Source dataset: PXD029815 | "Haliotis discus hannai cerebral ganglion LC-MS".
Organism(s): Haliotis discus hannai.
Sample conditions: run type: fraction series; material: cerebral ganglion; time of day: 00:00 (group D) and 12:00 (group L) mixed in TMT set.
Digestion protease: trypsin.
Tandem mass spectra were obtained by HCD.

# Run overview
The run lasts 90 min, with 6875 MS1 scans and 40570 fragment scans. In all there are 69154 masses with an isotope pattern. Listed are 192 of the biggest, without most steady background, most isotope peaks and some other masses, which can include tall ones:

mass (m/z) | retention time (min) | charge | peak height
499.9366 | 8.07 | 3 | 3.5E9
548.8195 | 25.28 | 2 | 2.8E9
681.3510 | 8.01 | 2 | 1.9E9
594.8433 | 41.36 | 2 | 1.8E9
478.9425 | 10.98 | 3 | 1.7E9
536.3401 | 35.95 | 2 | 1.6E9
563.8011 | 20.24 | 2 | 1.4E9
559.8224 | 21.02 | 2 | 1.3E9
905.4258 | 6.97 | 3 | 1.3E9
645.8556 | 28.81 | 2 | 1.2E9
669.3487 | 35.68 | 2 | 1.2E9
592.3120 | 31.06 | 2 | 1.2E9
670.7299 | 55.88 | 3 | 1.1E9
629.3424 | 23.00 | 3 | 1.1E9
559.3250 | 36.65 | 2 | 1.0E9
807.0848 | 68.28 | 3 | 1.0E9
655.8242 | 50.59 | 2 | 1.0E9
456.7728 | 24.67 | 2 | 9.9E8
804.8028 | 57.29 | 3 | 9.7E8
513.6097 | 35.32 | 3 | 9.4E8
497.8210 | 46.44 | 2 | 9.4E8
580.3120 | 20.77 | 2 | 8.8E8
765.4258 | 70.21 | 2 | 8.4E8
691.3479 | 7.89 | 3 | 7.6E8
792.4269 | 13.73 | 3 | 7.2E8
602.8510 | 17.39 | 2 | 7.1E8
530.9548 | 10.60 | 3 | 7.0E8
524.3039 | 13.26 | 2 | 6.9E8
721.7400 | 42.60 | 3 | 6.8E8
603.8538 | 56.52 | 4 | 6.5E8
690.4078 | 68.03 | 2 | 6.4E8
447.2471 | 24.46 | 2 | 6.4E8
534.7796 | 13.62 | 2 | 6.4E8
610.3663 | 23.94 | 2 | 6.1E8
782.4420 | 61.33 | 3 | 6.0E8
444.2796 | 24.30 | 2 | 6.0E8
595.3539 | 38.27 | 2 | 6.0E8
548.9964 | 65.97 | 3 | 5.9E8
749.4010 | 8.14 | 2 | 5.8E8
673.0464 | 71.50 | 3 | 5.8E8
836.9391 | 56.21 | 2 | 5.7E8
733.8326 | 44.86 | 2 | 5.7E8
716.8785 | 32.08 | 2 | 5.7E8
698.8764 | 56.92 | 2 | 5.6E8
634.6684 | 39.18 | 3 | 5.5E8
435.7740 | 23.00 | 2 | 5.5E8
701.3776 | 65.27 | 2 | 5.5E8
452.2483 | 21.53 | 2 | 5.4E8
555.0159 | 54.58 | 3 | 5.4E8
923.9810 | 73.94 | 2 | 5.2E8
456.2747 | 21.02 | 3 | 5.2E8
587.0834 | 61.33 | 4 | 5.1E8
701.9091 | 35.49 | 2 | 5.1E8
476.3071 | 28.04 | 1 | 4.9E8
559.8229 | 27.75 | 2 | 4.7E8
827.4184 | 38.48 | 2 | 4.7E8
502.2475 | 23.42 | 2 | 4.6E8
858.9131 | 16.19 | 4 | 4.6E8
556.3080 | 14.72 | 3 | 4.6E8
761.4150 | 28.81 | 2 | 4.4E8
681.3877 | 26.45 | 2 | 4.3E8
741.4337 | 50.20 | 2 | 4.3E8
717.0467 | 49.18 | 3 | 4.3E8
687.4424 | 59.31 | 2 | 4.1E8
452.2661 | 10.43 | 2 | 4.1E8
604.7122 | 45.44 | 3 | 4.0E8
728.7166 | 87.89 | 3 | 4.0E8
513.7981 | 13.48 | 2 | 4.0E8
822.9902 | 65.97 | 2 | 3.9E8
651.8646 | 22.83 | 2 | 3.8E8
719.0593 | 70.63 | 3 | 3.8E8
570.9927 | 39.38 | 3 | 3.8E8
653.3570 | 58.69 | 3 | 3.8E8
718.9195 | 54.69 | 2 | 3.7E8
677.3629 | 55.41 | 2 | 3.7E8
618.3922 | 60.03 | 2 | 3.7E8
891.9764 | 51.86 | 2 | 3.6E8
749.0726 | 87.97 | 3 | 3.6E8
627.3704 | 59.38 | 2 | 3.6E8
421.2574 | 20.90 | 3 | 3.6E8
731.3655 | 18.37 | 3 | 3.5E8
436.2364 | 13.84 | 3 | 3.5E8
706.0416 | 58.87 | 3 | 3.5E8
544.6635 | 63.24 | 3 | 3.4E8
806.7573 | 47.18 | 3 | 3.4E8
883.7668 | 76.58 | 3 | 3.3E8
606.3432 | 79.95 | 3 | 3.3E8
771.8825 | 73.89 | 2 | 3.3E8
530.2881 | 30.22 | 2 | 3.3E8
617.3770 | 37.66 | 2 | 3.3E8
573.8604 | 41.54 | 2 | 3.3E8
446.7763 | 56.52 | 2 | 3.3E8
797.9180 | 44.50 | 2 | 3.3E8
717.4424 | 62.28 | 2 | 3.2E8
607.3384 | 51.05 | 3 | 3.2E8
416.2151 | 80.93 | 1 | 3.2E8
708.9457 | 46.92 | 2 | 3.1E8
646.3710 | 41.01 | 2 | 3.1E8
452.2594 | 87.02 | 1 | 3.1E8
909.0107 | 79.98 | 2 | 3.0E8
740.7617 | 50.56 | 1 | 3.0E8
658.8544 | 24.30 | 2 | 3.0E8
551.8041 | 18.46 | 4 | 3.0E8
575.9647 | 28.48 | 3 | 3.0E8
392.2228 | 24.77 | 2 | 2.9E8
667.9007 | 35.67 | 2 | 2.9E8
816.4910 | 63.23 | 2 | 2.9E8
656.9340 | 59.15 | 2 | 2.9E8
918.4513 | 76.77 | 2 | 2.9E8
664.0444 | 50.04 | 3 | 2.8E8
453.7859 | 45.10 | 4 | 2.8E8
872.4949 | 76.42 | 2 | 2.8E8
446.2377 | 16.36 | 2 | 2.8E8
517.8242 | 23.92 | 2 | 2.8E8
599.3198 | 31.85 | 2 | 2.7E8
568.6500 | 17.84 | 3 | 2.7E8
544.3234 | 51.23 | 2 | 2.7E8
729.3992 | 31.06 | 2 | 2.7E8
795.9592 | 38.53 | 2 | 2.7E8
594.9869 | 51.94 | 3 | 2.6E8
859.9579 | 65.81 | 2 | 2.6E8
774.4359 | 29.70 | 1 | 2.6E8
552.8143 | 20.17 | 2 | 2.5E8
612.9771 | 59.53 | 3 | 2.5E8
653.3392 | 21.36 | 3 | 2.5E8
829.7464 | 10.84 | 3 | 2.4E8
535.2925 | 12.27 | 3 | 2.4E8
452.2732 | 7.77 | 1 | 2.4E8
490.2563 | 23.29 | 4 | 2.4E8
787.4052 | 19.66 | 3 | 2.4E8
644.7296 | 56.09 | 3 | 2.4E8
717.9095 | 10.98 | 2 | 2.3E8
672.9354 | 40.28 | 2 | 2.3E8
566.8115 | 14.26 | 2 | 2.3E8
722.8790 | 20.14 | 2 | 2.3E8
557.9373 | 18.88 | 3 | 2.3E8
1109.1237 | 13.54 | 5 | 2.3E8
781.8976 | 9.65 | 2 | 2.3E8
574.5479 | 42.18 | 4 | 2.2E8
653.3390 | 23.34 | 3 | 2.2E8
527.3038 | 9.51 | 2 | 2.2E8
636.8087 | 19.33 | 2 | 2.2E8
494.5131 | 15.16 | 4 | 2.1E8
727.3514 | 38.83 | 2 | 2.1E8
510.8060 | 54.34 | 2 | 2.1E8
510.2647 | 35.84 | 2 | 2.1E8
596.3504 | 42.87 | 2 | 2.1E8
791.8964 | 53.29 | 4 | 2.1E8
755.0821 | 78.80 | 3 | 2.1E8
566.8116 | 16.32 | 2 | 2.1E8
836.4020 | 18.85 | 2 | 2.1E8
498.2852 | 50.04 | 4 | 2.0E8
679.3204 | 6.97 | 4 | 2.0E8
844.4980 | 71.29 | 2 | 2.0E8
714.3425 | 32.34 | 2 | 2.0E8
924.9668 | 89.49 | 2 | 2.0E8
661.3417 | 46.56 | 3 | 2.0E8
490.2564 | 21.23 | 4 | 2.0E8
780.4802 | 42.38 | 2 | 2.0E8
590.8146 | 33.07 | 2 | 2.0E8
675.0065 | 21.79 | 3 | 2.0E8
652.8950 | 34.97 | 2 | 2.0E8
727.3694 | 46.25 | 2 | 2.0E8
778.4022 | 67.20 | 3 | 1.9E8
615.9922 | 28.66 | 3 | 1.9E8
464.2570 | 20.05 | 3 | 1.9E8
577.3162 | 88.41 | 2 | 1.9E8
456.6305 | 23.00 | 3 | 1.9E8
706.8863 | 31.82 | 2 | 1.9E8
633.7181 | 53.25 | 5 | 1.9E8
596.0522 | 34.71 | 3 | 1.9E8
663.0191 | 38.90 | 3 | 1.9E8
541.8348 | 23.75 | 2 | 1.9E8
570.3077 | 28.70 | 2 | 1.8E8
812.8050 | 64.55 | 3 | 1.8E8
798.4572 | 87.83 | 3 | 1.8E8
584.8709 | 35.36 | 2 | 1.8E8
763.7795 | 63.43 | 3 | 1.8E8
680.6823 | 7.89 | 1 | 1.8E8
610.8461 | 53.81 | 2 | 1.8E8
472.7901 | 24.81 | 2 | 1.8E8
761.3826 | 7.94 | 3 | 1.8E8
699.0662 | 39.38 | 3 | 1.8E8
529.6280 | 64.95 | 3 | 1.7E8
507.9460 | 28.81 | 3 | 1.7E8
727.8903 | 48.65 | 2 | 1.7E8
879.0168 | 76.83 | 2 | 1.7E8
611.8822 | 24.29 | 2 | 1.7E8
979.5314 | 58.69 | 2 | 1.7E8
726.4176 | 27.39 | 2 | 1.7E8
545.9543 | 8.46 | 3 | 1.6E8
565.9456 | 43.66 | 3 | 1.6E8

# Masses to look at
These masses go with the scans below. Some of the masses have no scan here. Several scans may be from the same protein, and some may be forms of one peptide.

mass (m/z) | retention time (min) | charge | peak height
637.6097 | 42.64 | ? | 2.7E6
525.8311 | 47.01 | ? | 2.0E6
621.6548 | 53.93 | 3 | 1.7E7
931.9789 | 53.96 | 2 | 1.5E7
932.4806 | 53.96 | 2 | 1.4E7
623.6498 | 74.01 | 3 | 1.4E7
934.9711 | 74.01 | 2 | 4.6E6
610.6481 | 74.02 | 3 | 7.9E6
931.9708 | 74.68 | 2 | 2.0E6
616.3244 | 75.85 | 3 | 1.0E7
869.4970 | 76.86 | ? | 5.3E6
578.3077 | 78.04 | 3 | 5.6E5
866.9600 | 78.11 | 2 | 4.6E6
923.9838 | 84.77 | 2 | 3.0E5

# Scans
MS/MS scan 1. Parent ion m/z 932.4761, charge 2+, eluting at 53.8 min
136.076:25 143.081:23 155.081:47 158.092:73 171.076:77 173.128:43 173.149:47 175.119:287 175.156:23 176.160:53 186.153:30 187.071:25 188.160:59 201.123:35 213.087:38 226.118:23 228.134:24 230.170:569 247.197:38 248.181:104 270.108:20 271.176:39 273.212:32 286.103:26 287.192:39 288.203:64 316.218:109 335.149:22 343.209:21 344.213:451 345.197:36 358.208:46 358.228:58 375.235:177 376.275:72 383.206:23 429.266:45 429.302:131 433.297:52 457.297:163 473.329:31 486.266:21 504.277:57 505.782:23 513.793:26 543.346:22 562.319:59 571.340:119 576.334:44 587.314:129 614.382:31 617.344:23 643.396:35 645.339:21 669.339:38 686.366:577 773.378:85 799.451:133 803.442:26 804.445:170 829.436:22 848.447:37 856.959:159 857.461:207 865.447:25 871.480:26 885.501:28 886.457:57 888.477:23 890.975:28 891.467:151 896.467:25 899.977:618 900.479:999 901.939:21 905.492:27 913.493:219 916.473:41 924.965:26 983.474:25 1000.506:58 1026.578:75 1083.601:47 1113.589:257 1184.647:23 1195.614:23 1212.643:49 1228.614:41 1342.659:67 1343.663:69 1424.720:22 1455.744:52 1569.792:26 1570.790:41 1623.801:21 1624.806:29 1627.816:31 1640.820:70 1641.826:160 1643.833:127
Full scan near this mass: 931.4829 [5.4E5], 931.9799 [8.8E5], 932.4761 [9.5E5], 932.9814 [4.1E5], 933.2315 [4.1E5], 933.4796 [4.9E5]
Putative peptide: (+229.16)-NLNDLNLGEM(+15.99)ESLR via the M+1 peak [very high, 99%]
Protein: Hemocyanin type 1 (A0A7R6RYX0, Haliotis discus)
Peak annotations:
158.092: y1-NH3
175.119: y1
230.170: cleaved tag
271.176: y2-NH3
288.203: y2
316.218: a1
344.213: b1
358.208: y3-NH3
375.235: y3
429.302: a2
457.297: b2
486.266: y4-H2O
504.277: y4
543.346: a3
571.340: b3
587.314: y5-CH4SO
669.339: b4-NH3
686.366: b4
773.378: y7-CH4SO
799.451: b5
885.501: a6
886.457: y8-CH4SO
896.467: b6-NH3
899.977: precursor-CH4SO²⁺
900.479: precursor-CH4SO²⁺ M+1
913.493: b6
1000.506: y9-CH4SO
1026.578: b7
1083.601: b8
1113.589: y10-CH4SO
1184.647: a9
1195.614: b9-NH3
1212.643: b9
1228.614: y11-CH4SO
1342.659: b10-NH3
1343.663: b10-NH3 M+1
1424.720: b11-CH4SO
1455.744: y13-CH4SO

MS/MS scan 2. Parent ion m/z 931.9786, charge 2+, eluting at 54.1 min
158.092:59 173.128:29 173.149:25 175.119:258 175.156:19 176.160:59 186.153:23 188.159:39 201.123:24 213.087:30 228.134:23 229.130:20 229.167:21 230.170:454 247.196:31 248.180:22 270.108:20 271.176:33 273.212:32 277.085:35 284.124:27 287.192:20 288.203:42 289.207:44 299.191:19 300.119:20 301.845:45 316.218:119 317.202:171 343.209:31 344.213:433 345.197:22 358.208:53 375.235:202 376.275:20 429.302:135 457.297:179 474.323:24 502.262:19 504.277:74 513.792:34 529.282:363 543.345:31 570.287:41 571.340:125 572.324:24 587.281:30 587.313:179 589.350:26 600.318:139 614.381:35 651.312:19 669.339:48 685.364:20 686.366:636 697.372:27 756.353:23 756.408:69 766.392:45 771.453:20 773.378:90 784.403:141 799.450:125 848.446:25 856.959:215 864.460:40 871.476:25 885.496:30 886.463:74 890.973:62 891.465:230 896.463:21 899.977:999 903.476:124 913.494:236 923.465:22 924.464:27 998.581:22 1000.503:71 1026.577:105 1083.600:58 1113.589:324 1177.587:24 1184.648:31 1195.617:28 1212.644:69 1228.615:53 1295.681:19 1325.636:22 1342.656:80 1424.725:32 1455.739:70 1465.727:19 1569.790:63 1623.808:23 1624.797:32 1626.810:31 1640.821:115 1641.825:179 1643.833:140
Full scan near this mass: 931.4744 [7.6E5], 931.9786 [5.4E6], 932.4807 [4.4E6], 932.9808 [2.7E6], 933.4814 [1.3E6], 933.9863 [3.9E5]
Putative peptide: (+229.16)-NLNDLNLGEM(+15.99)ESLR [very high, 99%]
Protein: Hemocyanin type 1 (A0A7R6RYX0, Haliotis discus)
Peak annotations:
158.092: y1-NH3
175.119: y1
230.170: cleaved tag
271.176: y2-NH3
288.203: y2
316.218: a1
344.213: b1
358.208: y3-NH3
375.235: y3
429.302: a2
457.297: b2
504.277: y4
543.345: a3
571.340: b3
587.313: y5-CH4SO
651.312: y5
669.339: b4-NH3
686.366: b4
771.453: a5
773.378: y7-CH4SO
799.450: b5
885.496: a6
886.463: y8-CH4SO
896.463: b6-NH3
899.977: precursor-CH4SO²⁺
913.494: b6
923.465: precursor-NH3²⁺
998.581: a7
1000.503: y9-CH4SO
1026.577: b7
1083.600: b8
1113.589: y10-CH4SO
1177.587: y10
1184.648: a9
1195.617: b9-NH3
1212.644: b9
1228.615: y11-CH4SO
1295.681: b10-CH4SO
1342.656: b10-NH3
1424.725: b11-CH4SO
1455.739: y13-CH4SO

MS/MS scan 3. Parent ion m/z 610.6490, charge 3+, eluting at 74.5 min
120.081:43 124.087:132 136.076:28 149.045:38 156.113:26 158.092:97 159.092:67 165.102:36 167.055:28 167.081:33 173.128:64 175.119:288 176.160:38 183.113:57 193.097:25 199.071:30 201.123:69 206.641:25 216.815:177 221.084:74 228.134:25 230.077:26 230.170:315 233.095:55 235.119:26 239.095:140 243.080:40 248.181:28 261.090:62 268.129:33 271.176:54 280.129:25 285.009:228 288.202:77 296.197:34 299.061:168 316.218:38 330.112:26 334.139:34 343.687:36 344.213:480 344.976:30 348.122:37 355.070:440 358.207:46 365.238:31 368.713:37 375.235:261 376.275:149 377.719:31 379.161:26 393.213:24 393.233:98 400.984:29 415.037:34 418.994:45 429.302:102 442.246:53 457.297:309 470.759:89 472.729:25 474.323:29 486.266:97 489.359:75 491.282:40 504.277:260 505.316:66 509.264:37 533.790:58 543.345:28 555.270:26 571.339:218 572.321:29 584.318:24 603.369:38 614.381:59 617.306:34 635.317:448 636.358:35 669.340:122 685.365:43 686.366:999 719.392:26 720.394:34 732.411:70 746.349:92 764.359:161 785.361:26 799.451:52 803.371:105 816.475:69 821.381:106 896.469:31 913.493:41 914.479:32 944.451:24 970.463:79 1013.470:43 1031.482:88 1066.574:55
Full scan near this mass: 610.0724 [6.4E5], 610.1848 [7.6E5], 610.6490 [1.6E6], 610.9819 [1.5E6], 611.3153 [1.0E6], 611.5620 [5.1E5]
Compared with scan 2, this peptide measures about 33.02 Da lighter. Recurring here: scan 2's b2, b3, b4, b5, y1, y2, y3 and y4.
Putative peptide: (+229.16)-NLNDLN(-17.03)LGEMESLR [moderate, 65%]
Protein: Hemocyanin type 1 (A0A7R6RYX0, Haliotis discus), if the peptide is right
Peak annotations:
158.092: y1-NH3
173.128: int(SL-CO)
175.119: y1
183.113: int(SL-H2O)
201.123: int(SL)
228.134: int(LN)
230.077: int(ND)
230.170: cleaved tag
233.095: int(EM-CO)
243.080: int(EM-H2O)
261.090: int(EM)
268.129: int(N(-17.03)LG)
271.176: y2-NH3
288.202: y2
316.218: a1
330.112: int(MES-H2O)
344.213: b1
348.122: int(MES)
358.207: y3-NH3
375.235: y3
429.302: a2
457.297: b2
486.266: y4-H2O
504.277: y4
543.345: a3
571.339: b3
617.306: y5-H2O
635.317: y5
669.340: b4-NH3
686.366: b4
746.349: y6-H2O
764.359: y6
799.451: b5
803.371: y7-H2O
821.381: y7
896.469: b6
1013.470: y9-H2O
1031.482: y9
1066.574: b8

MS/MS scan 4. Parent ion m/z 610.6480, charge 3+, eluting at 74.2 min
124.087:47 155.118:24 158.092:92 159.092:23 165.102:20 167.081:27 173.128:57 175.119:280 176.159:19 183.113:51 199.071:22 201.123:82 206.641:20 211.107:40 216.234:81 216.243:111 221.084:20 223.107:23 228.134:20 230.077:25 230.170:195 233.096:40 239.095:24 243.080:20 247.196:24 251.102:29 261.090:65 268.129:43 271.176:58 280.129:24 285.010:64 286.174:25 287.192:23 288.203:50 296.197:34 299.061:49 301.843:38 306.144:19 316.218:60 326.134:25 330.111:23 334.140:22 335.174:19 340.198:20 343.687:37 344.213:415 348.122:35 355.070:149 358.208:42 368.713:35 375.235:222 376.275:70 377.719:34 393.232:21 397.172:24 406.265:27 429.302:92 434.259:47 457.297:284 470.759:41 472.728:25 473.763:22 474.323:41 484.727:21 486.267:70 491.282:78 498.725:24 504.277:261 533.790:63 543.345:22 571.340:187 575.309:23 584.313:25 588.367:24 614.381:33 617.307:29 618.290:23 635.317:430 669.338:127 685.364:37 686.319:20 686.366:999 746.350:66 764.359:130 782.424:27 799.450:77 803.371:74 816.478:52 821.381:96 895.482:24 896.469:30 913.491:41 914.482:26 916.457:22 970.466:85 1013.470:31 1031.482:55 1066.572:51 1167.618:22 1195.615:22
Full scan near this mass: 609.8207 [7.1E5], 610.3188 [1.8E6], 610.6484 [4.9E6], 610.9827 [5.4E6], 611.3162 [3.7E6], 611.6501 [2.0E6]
Against scan 2, the neutral mass is about 33.02 Da lighter. Recurring here: that scan's b2, b3, b4, b5, y1, y2, y3 and y4.
Putative peptide: (+229.16)-NLNDLN(-17.03)LGEMESLR [moderate, 65%]
Protein: Hemocyanin type 1 (A0A7R6RYX0, Haliotis discus), if the peptide is right
Peak annotations:
158.092: y1-NH3
173.128: int(SL-CO)
175.119: y1
183.113: int(LN(-17.03)-CO)
201.123: int(SL)
211.107: int(LN(-17.03))
228.134: int(LN)
230.077: int(ND)
230.170: cleaved tag
233.096: int(EM-CO)
243.080: int(EM-H2O)
261.090: int(EM)
268.129: int(N(-17.03)LG)
271.176: y2-NH3
288.203: y2
316.218: a1
326.134: int(DLN(-17.03))
330.111: int(MES-H2O)
344.213: b1
348.122: int(MES)
358.208: y3-NH3
375.235: y3
397.172: int(N(-17.03)LGE)
429.302: a2
457.297: b2
486.267: y4-H2O
504.277: y4
543.345: a3
571.340: b3
617.307: y5-H2O
618.290: y5-NH3
635.317: y5
669.338: b4-NH3
686.366: b4
746.350: y6-H2O
764.359: y6
782.424: b5-NH3
799.450: b5
803.371: y7-H2O
821.381: y7
896.469: b6
916.457: y8-H2O
1013.470: y9-H2O
1031.482: y9
1066.572: b8
1167.618: a9
1195.615: b9

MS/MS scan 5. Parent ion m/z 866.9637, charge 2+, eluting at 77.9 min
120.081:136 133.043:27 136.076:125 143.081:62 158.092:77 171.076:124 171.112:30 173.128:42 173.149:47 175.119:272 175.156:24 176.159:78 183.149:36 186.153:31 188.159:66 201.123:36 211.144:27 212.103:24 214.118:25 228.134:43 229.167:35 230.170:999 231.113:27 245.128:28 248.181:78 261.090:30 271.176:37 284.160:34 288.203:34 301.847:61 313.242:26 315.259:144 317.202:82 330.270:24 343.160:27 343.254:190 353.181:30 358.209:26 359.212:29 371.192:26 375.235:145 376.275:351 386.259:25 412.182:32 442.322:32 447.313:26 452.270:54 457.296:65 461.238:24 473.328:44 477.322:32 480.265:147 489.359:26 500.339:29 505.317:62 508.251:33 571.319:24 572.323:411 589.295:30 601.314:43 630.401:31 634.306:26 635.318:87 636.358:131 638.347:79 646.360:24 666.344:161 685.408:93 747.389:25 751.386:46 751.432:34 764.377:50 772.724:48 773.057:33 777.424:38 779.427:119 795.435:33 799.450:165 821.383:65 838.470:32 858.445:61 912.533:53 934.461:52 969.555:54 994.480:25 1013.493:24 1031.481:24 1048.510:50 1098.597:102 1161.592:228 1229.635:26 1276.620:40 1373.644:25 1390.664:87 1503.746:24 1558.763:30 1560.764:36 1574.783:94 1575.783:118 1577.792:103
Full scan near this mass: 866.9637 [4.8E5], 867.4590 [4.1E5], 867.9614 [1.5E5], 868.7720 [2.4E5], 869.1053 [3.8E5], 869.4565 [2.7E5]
Relative to scan 2, the neutral mass is about 130.03 Da lighter. Shared peaks include that scan's y1, y2 and y3.
Putative peptide: (+229.16)-LNDLNLGEMESLR [high, 90%]
Protein: Hemocyanin type 1 (A0A7R6RYX0, Haliotis discus)
Peak annotations:
158.092: y1-NH3
175.119: y1
230.170: cleaved tag
271.176: y2-NH3
288.203: y2
315.259: a1
343.160: int(NDL)
343.254: b1
358.209: y3-NH3
375.235: y3
457.296: b2
572.323: b3
635.318: y5
685.408: b4
799.450: b5
821.383: y7
858.445: precursor-NH3²⁺
912.533: b6
934.461: y8
969.555: b7
1031.481: y9-NH3
1048.510: y9
1098.597: b8
1161.592: y10
1229.635: b9
1276.620: y11
1373.644: y12-NH3
1390.664: y12

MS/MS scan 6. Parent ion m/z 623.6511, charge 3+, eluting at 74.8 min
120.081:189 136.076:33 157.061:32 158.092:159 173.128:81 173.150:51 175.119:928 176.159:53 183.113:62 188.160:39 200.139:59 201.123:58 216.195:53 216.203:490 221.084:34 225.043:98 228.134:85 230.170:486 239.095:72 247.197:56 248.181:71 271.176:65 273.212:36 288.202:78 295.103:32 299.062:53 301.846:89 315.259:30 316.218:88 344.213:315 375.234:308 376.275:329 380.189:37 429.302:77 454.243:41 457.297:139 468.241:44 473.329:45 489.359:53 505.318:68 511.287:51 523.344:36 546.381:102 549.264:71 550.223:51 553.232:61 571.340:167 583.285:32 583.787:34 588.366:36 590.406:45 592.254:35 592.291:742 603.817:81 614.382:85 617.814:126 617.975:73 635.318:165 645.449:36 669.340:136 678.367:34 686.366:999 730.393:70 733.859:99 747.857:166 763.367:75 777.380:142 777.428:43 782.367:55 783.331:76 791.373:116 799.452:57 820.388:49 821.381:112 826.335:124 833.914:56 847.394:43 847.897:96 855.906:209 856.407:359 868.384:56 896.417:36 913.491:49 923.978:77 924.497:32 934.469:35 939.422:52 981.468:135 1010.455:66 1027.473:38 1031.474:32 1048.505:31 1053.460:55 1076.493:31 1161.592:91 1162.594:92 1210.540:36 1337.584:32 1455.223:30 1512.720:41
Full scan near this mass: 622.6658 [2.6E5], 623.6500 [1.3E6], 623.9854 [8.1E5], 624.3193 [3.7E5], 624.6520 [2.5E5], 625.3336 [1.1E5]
Against scan 2, the neutral mass is about 5.99 Da heavier. The peaks in common include scan 2's b2, b3, b4, b5, b6, y1, y2 and y3.
Putative peptide: (+229.16)-NLNDLNLGEMESLR and a sodium ion in place of a proton (+21.982 Da), position not fixed by the fragments [high, 90%]
Protein: Hemocyanin type 1 (A0A7R6RYX0, Haliotis discus)
Peak annotations:
158.092: y1-NH3
173.128: int(SL-CO)
175.119: y1
183.113: int(SL-H2O)
200.139: int(LN-CO)
201.123: int(SL)
228.134: int(LN)
230.170: cleaved tag
271.176: y2-NH3
288.202: y2
316.218: a1
344.213: b1
375.234: y3
429.302: a2
457.297: b2
571.340: b3
583.285: y10-H2O²⁺
583.787: y10-H2O²⁺ M+1
592.291: y10²⁺
617.975: precursor-NH3³⁺
635.318: y5
669.340: b4-NH3
686.366: b4
763.367: y13²⁺
799.452: b5
826.335: y7-NH3
913.491: b6
939.422: y8-NH3
1053.460: y9-NH3

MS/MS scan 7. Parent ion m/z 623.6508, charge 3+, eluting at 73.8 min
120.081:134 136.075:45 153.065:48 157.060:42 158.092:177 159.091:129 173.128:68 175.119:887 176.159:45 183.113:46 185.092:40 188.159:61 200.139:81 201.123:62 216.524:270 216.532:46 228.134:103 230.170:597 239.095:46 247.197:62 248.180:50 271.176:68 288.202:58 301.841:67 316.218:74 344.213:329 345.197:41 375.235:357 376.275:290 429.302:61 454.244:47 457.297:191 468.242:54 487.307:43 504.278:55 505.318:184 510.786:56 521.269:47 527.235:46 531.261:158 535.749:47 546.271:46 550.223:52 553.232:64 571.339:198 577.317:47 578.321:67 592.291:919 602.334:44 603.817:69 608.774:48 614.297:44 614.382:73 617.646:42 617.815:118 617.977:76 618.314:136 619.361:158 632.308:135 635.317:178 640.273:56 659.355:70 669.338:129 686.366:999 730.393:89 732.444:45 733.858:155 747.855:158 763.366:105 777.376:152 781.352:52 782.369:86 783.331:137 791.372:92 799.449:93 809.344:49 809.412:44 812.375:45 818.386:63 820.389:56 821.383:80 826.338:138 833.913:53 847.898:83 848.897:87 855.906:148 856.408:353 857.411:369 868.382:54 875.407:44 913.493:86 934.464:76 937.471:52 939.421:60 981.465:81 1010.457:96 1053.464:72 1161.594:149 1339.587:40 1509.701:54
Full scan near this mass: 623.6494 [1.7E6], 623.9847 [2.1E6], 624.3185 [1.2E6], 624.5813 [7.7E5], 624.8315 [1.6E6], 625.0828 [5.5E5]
Same precursor as scan 6. Recurring here: that scan's b5, b6, y1, y2, y3, y5, y10²⁺ and y13²⁺.
Putative peptide: (+229.16)-NLNDLNLGEMESLR, carrying a sodium ion in place of a proton (+21.982 Da) at an undetermined site [high, 90%]
Protein: Hemocyanin type 1 (A0A7R6RYX0, Haliotis discus)
Peak annotations:
158.092: y1-NH3
173.128: int(SL-CO)
175.119: y1
183.113: int(SL-H2O)
200.139: int(LN-CO)
201.123: int(SL)
228.134: int(LN)
230.170: cleaved tag
271.176: y2-NH3
288.202: y2
316.218: a1
344.213: b1
375.235: y3
429.302: a2
457.297: b2
504.278: y4
527.235: y9-NH3²⁺
535.749: y9²⁺
571.339: b3
592.291: y10²⁺
617.646: precursor-H2O³⁺
617.977: precursor-NH3³⁺
618.314: precursor-NH3³⁺ M+1
635.317: y5
669.338: b4-NH3
686.366: b4
763.366: y13²⁺
799.449: b5
826.338: y7-NH3
913.493: b6
939.421: y8-NH3
1053.464: y9-NH3

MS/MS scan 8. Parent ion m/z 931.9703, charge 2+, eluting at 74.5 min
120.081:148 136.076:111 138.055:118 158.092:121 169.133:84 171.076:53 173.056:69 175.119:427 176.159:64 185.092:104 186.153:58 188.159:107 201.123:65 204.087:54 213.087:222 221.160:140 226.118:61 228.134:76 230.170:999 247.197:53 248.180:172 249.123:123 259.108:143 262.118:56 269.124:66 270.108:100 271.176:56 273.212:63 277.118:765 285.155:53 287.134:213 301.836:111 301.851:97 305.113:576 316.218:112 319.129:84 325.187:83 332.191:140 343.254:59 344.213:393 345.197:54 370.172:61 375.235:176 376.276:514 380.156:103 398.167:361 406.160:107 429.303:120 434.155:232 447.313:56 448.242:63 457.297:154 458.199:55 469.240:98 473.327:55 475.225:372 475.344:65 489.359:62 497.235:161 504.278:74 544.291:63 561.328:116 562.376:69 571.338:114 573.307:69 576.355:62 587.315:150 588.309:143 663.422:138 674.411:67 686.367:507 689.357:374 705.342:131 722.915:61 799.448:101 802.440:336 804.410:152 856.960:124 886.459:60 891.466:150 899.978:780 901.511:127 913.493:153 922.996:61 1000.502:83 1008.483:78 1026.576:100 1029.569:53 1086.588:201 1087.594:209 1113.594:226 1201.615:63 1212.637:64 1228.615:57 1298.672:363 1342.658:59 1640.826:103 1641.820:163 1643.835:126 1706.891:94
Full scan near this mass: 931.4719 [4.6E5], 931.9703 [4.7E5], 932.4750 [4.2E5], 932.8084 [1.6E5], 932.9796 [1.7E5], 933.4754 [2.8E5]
The same precursor as scan 2, but 20 min later. Recurring here: that scan's b4, b5, b6, b7, b9, y1, y3 and y4.
Putative peptide: (+229.16)-NLNDLNLGEM(+15.99)ESLR [high, 90%]
Protein: Hemocyanin type 1 (A0A7R6RYX0, Haliotis discus)
Peak annotations:
158.092: y1-NH3
175.119: y1
230.170: cleaved tag
271.176: y2-NH3
316.218: a1
344.213: b1
375.235: y3
429.303: a2
457.297: b2
504.278: y4
571.338: b3
587.315: y5-CH4SO
686.367: b4
799.448: b5
886.459: y8-CH4SO
899.978: precursor-CH4SO²⁺
913.493: b6
1000.502: y9-CH4SO
1026.576: b7
1113.594: y10-CH4SO
1212.637: b9
1228.615: y11-CH4SO
1342.658: b10-NH3

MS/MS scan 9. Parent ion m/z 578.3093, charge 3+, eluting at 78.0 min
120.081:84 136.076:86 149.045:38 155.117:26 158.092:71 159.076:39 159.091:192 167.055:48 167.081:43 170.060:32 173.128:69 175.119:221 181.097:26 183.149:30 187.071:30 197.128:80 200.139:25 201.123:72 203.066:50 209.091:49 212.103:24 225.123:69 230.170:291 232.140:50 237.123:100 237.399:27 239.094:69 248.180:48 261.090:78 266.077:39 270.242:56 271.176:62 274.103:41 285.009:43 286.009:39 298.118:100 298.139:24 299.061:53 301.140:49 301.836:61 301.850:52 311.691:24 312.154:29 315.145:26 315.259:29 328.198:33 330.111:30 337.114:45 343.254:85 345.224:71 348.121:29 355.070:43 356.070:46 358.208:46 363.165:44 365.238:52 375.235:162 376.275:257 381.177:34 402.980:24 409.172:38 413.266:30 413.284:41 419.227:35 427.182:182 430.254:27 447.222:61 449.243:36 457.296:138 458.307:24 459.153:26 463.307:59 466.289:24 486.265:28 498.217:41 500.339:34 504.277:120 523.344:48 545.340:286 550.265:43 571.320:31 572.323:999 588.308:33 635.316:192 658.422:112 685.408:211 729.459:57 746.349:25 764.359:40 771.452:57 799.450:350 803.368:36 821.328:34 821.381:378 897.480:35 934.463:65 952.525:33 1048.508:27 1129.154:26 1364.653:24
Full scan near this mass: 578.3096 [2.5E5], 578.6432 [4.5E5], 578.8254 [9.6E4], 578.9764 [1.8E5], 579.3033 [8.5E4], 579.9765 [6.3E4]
Same neutral mass as scan 5, in a different charge state and at about the same time. Recurring here: that scan's b4, b5, y1, y3, y5, y7, y8 and y9.
Putative peptide: (+229.16)-LNDLNLGEMESLR [very high, 99%]
Protein: Hemocyanin type 1 (A0A7R6RYX0, Haliotis discus)
Peak annotations:
158.092: y1-NH3
159.076: int(GE-CO)
173.128: int(SL-CO)
175.119: y1
187.071: int(GE)
201.123: int(SL)
230.170: cleaved tag
261.090: int(EM)
271.176: y2-NH3
315.259: a1
330.111: int(MES-H2O)
343.254: b1
348.121: int(MES)
358.208: y3-NH3
375.235: y3
457.296: b2
486.265: y4-H2O
504.277: y4
572.323: b3
635.316: y5
685.408: b4
746.349: y6-H2O
764.359: y6
771.452: a5
799.450: b5
803.368: y7-H2O
821.381: y7
934.463: y8
952.525: b7-NH3
1048.508: y9

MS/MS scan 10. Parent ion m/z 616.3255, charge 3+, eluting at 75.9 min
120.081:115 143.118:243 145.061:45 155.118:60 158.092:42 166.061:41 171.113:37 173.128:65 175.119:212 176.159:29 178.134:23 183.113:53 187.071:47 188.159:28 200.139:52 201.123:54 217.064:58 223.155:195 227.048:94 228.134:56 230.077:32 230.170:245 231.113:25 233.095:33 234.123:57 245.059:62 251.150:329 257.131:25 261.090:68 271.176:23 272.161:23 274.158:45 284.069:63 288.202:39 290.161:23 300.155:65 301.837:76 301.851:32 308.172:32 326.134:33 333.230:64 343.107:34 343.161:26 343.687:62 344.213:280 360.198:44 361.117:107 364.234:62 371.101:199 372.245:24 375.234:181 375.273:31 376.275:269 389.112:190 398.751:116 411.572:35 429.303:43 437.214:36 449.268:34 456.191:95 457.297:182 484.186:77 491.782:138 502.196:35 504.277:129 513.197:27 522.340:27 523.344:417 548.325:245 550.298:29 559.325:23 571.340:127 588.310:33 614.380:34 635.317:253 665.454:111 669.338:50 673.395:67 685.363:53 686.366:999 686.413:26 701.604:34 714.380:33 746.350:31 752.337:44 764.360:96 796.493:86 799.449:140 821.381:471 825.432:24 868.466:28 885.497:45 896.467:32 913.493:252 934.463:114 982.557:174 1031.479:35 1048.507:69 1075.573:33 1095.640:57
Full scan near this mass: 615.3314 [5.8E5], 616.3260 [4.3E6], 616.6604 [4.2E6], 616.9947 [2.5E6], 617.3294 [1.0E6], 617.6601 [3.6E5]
Against scan 8, the neutral mass is about 15.97 Da lighter. The peaks in common include scan 8's b2, b3, b4, b5, b6, y1, y3 and y4.
Putative peptide: (+229.16)-NLNDLNLGEMESLR [very high, 99%]
Protein: Hemocyanin type 1 (A0A7R6RYX0, Haliotis discus)
Peak annotations:
158.092: y1-NH3
175.119: y1
230.170: cleaved tag
271.176: y2-NH3
288.202: y2
300.155: int(LGE)
343.161: int(LND)
344.213: b1
375.234: y3
429.303: a2
457.297: b2
504.277: y4
571.340: b3
635.317: y5
669.338: b4-NH3
686.366: b4
746.350: y6-H2O
764.360: y6
799.449: b5
821.381: y7
885.497: a6
896.467: b6-NH3
913.493: b6
934.463: y8
1031.479: y9-NH3
1048.507: y9

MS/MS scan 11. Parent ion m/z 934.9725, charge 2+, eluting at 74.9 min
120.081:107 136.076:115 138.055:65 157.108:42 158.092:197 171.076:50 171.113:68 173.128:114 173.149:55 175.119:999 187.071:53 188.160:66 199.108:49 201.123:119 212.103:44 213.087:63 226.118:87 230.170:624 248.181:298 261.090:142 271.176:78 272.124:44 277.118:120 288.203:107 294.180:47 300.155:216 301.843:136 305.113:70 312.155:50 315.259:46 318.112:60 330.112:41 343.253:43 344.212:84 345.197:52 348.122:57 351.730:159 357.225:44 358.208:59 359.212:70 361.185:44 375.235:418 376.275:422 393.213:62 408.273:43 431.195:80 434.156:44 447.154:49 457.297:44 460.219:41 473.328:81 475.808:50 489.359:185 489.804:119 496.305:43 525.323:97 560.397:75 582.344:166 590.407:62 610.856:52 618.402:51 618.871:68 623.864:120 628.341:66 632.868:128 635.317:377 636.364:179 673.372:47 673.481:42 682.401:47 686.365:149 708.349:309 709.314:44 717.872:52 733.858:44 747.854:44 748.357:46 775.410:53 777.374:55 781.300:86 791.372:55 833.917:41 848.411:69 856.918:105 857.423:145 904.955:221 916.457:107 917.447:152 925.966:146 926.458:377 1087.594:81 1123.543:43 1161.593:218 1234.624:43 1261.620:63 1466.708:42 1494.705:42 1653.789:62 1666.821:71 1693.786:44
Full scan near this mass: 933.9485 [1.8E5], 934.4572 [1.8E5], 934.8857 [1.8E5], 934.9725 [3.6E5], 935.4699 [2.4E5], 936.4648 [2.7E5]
Same neutral mass as scan 7, in a different charge state. A modification may sit on another residue here, which would move the fragments between the two sites. Recurring here: scan 7's b1, b2, y1, y2, y3 and y5.
Putative peptide: (+229.16)-NLNDLNLGEMESLR + a sodium ion in place of a proton (+21.982 Da) (site open) [high, 90%]
Protein: Hemocyanin type 1 (A0A7R6RYX0, Haliotis discus)
Peak annotations:
157.108: y1-H2O
158.092: y1-NH3
175.119: y1
230.170: cleaved tag
271.176: y2-NH3
288.203: y2
300.155: int(LGE)
318.112: int(GEM)
330.112: int(MES-H2O)
344.212: b1
348.122: int(MES)
357.225: y3-H2O
358.208: y3-NH3
375.235: y3
431.195: int(LGEM)
447.154: int(GEME)
457.297: b2
635.317: y5
708.349: b4
916.457: y8-H2O
917.447: y8-NH3
925.966: precursor-H2O²⁺
926.458: precursor-NH3²⁺
1161.593: y10
1234.624: b9
1466.708: a11
1494.705: b11

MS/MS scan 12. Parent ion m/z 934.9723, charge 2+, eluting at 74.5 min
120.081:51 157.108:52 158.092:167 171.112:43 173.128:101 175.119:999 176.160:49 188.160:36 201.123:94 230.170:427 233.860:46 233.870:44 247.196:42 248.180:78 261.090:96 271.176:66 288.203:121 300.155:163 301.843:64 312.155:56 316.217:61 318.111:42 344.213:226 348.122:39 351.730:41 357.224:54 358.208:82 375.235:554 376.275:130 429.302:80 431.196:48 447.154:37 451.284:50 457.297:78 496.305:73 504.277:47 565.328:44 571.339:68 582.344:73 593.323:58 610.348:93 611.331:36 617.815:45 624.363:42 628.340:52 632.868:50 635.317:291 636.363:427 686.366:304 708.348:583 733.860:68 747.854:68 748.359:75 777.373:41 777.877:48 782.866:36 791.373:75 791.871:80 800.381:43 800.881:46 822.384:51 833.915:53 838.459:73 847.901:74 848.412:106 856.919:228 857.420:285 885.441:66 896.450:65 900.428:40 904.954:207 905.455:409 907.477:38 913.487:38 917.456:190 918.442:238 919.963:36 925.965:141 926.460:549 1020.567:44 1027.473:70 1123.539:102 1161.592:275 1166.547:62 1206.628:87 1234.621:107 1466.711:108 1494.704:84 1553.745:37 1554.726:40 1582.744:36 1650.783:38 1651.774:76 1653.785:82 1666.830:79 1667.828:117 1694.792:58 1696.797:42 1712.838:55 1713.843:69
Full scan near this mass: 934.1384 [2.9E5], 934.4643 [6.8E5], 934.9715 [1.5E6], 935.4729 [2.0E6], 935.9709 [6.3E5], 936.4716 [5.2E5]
Same precursor as scan 11 and at about the same time. Shared peaks include scan 11's b4, b9, b11, y1, y2, y3, y5 and y10.
Putative peptide: (+229.16)-NLNDLNLGEMESLR plus a sodium ion in place of a proton (+21.982 Da), site not determined [high, 90%]
Protein: Hemocyanin type 1 (A0A7R6RYX0, Haliotis discus)
Peak annotations:
157.108: y1-H2O
158.092: y1-NH3
171.112: int(LG)
173.128: int(SL-CO)
175.119: y1
201.123: int(SL)
230.170: cleaved tag
261.090: int(EM)
271.176: y2-NH3
288.203: y2
300.155: int(LGE)
316.217: a1
318.111: int(GEM)
344.213: b1
348.122: int(MES)
357.224: y3-H2O
358.208: y3-NH3
375.235: y3
429.302: a2
431.196: int(LGEM)
447.154: int(GEME)
457.297: b2
504.277: y4
571.339: b3
635.317: y5
708.348: b4
917.456: b6-H2O
918.442: b6-NH3
925.965: precursor-H2O²⁺
926.460: precursor-NH3²⁺
1161.592: y10
1206.628: a9
1234.621: b9
1466.711: a11
1494.704: b11

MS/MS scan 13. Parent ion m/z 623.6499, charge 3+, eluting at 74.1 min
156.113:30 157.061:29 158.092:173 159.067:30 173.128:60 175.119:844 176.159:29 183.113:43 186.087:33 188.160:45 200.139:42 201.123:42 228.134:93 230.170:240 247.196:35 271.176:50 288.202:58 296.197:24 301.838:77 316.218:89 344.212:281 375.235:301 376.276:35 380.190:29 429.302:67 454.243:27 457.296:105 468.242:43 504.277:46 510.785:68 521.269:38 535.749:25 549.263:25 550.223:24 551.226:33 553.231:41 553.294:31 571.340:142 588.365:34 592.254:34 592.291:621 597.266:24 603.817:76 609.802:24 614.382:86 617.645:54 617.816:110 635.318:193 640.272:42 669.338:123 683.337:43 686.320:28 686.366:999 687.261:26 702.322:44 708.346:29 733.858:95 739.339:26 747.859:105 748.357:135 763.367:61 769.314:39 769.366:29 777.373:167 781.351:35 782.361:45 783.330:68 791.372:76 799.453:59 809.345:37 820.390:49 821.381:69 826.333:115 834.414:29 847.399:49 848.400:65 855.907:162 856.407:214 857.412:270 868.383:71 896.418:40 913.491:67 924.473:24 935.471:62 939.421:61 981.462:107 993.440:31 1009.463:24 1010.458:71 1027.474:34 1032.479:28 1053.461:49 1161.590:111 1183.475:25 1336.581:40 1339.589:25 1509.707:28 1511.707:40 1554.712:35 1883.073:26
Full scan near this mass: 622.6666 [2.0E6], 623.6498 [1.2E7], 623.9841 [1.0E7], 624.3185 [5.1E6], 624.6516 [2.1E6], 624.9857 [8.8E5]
Same neutral mass and time as scan 11, whose b2, b4, y2, y3, y5 and y10 recur. So this is probably the same peptide, although on its own this scan gives no match.
Putative peptide: no confident match

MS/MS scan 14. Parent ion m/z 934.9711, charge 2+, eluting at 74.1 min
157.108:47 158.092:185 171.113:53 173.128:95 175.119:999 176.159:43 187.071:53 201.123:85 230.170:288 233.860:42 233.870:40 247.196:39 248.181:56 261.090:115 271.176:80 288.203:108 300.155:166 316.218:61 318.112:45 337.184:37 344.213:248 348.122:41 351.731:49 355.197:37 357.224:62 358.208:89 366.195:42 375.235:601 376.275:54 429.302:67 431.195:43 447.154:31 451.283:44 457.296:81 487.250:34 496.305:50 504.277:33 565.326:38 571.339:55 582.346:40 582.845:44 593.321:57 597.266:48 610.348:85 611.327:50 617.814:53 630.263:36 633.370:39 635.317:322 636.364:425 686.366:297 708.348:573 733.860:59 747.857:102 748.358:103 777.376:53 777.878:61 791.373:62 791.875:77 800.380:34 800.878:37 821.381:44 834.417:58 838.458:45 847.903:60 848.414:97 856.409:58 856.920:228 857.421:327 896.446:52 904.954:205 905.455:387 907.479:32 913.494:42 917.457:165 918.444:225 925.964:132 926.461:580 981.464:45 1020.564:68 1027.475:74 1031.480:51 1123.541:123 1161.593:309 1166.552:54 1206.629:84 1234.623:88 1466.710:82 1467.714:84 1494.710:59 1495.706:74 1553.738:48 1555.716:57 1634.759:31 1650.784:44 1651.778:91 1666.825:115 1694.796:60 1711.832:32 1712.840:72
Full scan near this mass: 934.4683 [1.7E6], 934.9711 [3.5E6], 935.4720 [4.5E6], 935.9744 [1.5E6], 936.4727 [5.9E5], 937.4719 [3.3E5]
Same precursor as scan 12 and at about the same time. A modification may sit on another residue here, which would move the fragments between the two sites. Shared peaks include that scan's b3, b9, b11, y1, y2, y3, y4 and y5.
Putative peptide: (+229.16)-NLNDLNLGEMESLR and a sodium ion in place of a proton (+21.982 Da), position not fixed by the fragments [high, 90%]
Protein: Hemocyanin type 1 (A0A7R6RYX0, Haliotis discus)
Peak annotations:
157.108: y1-H2O
158.092: y1-NH3
175.119: y1
230.170: cleaved tag
271.176: y2-NH3
288.203: y2
316.218: a1
344.213: b1
348.122: int(MES)
357.224: y3-H2O
358.208: y3-NH3
375.235: y3
429.302: a2
457.296: b2
487.250: y4-NH3
504.277: y4
571.339: b3
635.317: y5
686.366: b4
913.494: b6
925.964: precursor-H2O²⁺
926.461: precursor-NH3²⁺
1166.552: y10-NH3
1206.629: a9
1234.623: b9
1466.710: a11
1467.714: a11 M+1
1494.710: b11
1495.706: b11 M+1

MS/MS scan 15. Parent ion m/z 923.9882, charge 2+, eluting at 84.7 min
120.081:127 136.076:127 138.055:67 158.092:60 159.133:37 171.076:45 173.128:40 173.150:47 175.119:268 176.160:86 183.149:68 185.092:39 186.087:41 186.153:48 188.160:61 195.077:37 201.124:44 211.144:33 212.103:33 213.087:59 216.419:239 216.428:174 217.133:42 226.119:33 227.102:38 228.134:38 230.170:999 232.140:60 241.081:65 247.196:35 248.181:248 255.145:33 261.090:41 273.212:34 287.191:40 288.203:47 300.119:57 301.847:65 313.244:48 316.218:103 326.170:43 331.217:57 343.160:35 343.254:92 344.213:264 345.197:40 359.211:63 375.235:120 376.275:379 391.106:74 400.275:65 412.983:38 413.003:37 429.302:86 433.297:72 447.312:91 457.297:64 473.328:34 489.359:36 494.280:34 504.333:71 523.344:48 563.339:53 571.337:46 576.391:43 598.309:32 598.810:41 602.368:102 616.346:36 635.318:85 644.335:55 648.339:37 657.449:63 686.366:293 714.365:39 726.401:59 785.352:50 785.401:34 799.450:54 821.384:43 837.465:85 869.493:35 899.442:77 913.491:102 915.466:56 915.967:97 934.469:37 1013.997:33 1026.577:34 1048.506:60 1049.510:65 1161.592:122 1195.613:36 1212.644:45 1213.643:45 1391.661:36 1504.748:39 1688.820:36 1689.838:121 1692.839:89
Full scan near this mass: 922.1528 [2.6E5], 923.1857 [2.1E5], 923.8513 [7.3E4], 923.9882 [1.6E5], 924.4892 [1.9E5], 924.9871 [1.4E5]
The same neutral mass as scan 10, in a different charge state, but 9 min later. Recurring here: scan 10's b6, y1, y2, y3, y5, y7, y8 and y9.
Putative peptide: (+229.16)-NLNDLNLGEMESLR [high, 90%]
Protein: Hemocyanin type 1 (A0A7R6RYX0, Haliotis discus)
Peak annotations:
158.092: y1-NH3
175.119: y1
230.170: cleaved tag
288.203: y2
316.218: a1
343.160: int(LND)
344.213: b1
375.235: y3
429.302: a2
457.297: b2
571.337: b3
635.318: y5
686.366: b4
799.450: b5
821.384: y7
913.491: b6
915.466: precursor-NH3²⁺
915.967: precursor-NH3²⁺ M+1
934.469: y8
1026.577: b7
1048.506: y9
1049.510: y9 M+1
1161.592: y10
1195.613: b9-NH3
1212.644: b9
1213.643: b9 M+1

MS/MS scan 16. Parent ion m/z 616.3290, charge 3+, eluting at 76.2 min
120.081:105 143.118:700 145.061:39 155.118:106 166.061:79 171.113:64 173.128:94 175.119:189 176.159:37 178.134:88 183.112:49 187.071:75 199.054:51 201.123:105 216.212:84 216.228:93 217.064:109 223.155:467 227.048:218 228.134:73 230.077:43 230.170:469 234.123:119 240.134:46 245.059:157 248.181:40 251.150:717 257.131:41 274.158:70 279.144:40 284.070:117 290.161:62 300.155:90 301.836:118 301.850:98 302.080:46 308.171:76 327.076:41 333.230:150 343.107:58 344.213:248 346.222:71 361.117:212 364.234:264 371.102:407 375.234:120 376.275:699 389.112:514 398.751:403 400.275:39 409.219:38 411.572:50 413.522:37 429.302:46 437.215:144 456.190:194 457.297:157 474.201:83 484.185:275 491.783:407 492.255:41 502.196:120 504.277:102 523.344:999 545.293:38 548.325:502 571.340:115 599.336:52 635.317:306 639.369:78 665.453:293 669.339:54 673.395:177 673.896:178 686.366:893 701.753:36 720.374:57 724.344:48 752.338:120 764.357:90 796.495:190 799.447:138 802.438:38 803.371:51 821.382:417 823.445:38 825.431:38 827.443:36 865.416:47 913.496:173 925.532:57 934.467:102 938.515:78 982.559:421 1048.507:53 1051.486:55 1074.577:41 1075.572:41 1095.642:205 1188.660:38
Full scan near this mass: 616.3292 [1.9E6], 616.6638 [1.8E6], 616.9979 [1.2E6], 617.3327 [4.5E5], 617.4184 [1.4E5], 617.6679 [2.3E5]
The same neutral mass as scan 15, in a different charge state, but 8 min earlier. The peaks in common include that scan's b5, b6, y1, y3, y5, y7, y8 and y9.
Putative peptide: (+229.16)-NLNDLNLGEMESLR [high, 90%]
Protein: Hemocyanin type 1 (A0A7R6RYX0, Haliotis discus)
Peak annotations:
175.119: y1
230.170: cleaved tag
344.213: b1
375.234: y3
429.302: a2
457.297: b2
504.277: y4
571.340: b3
635.317: y5
669.339: b4-NH3
686.366: b4
764.357: y6
799.447: b5
803.371: y7-H2O
821.382: y7
913.496: b6
934.467: y8
1048.507: y9

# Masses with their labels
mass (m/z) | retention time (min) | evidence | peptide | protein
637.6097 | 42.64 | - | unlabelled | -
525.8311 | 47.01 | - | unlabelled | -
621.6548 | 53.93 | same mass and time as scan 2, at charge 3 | (+229.16)-NLNDLNLGEM(+15.99)ESLR | Hemocyanin type 1 (A0A7R6RYX0)
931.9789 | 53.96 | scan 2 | (+229.16)-NLNDLNLGEM(+15.99)ESLR | Hemocyanin type 1 (A0A7R6RYX0)
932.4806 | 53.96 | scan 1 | (+229.16)-NLNDLNLGEM(+15.99)ESLR via the M+1 peak | Hemocyanin type 1 (A0A7R6RYX0)
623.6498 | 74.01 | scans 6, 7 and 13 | (+229.16)-NLNDLNLGEMESLR plus a sodium ion in place of a proton (+21.982 Da), site not determined | Hemocyanin type 1 (A0A7R6RYX0)
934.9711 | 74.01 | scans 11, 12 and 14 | (+229.16)-NLNDLNLGEMESLR with a sodium ion in place of a proton (+21.982 Da) (unlocalised) | Hemocyanin type 1 (A0A7R6RYX0)
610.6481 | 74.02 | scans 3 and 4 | (+229.16)-NLNDLN(-17.03)LGEMESLR (uncertain) | Hemocyanin type 1 (A0A7R6RYX0), if the peptide is right
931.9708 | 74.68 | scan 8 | (+229.16)-NLNDLNLGEM(+15.99)ESLR | Hemocyanin type 1 (A0A7R6RYX0)
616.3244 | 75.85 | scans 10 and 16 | (+229.16)-NLNDLNLGEMESLR | Hemocyanin type 1 (A0A7R6RYX0)
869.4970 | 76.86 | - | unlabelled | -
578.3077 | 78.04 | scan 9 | (+229.16)-LNDLNLGEMESLR | Hemocyanin type 1 (A0A7R6RYX0)
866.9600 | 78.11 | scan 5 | (+229.16)-LNDLNLGEMESLR | Hemocyanin type 1 (A0A7R6RYX0)
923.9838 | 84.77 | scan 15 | (+229.16)-NLNDLNLGEMESLR | Hemocyanin type 1 (A0A7R6RYX0)

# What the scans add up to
- Scans 1, 2, 5, 6, 7, 8, 9, 10, 11, 12, 14, 15 and 16: 2 peptides of Hemocyanin type 1 (A0A7R6RYX0, Haliotis discus). These scans cover residues 1278-1291 of its 3420 residues. Scans 3 and 4 may belong here too.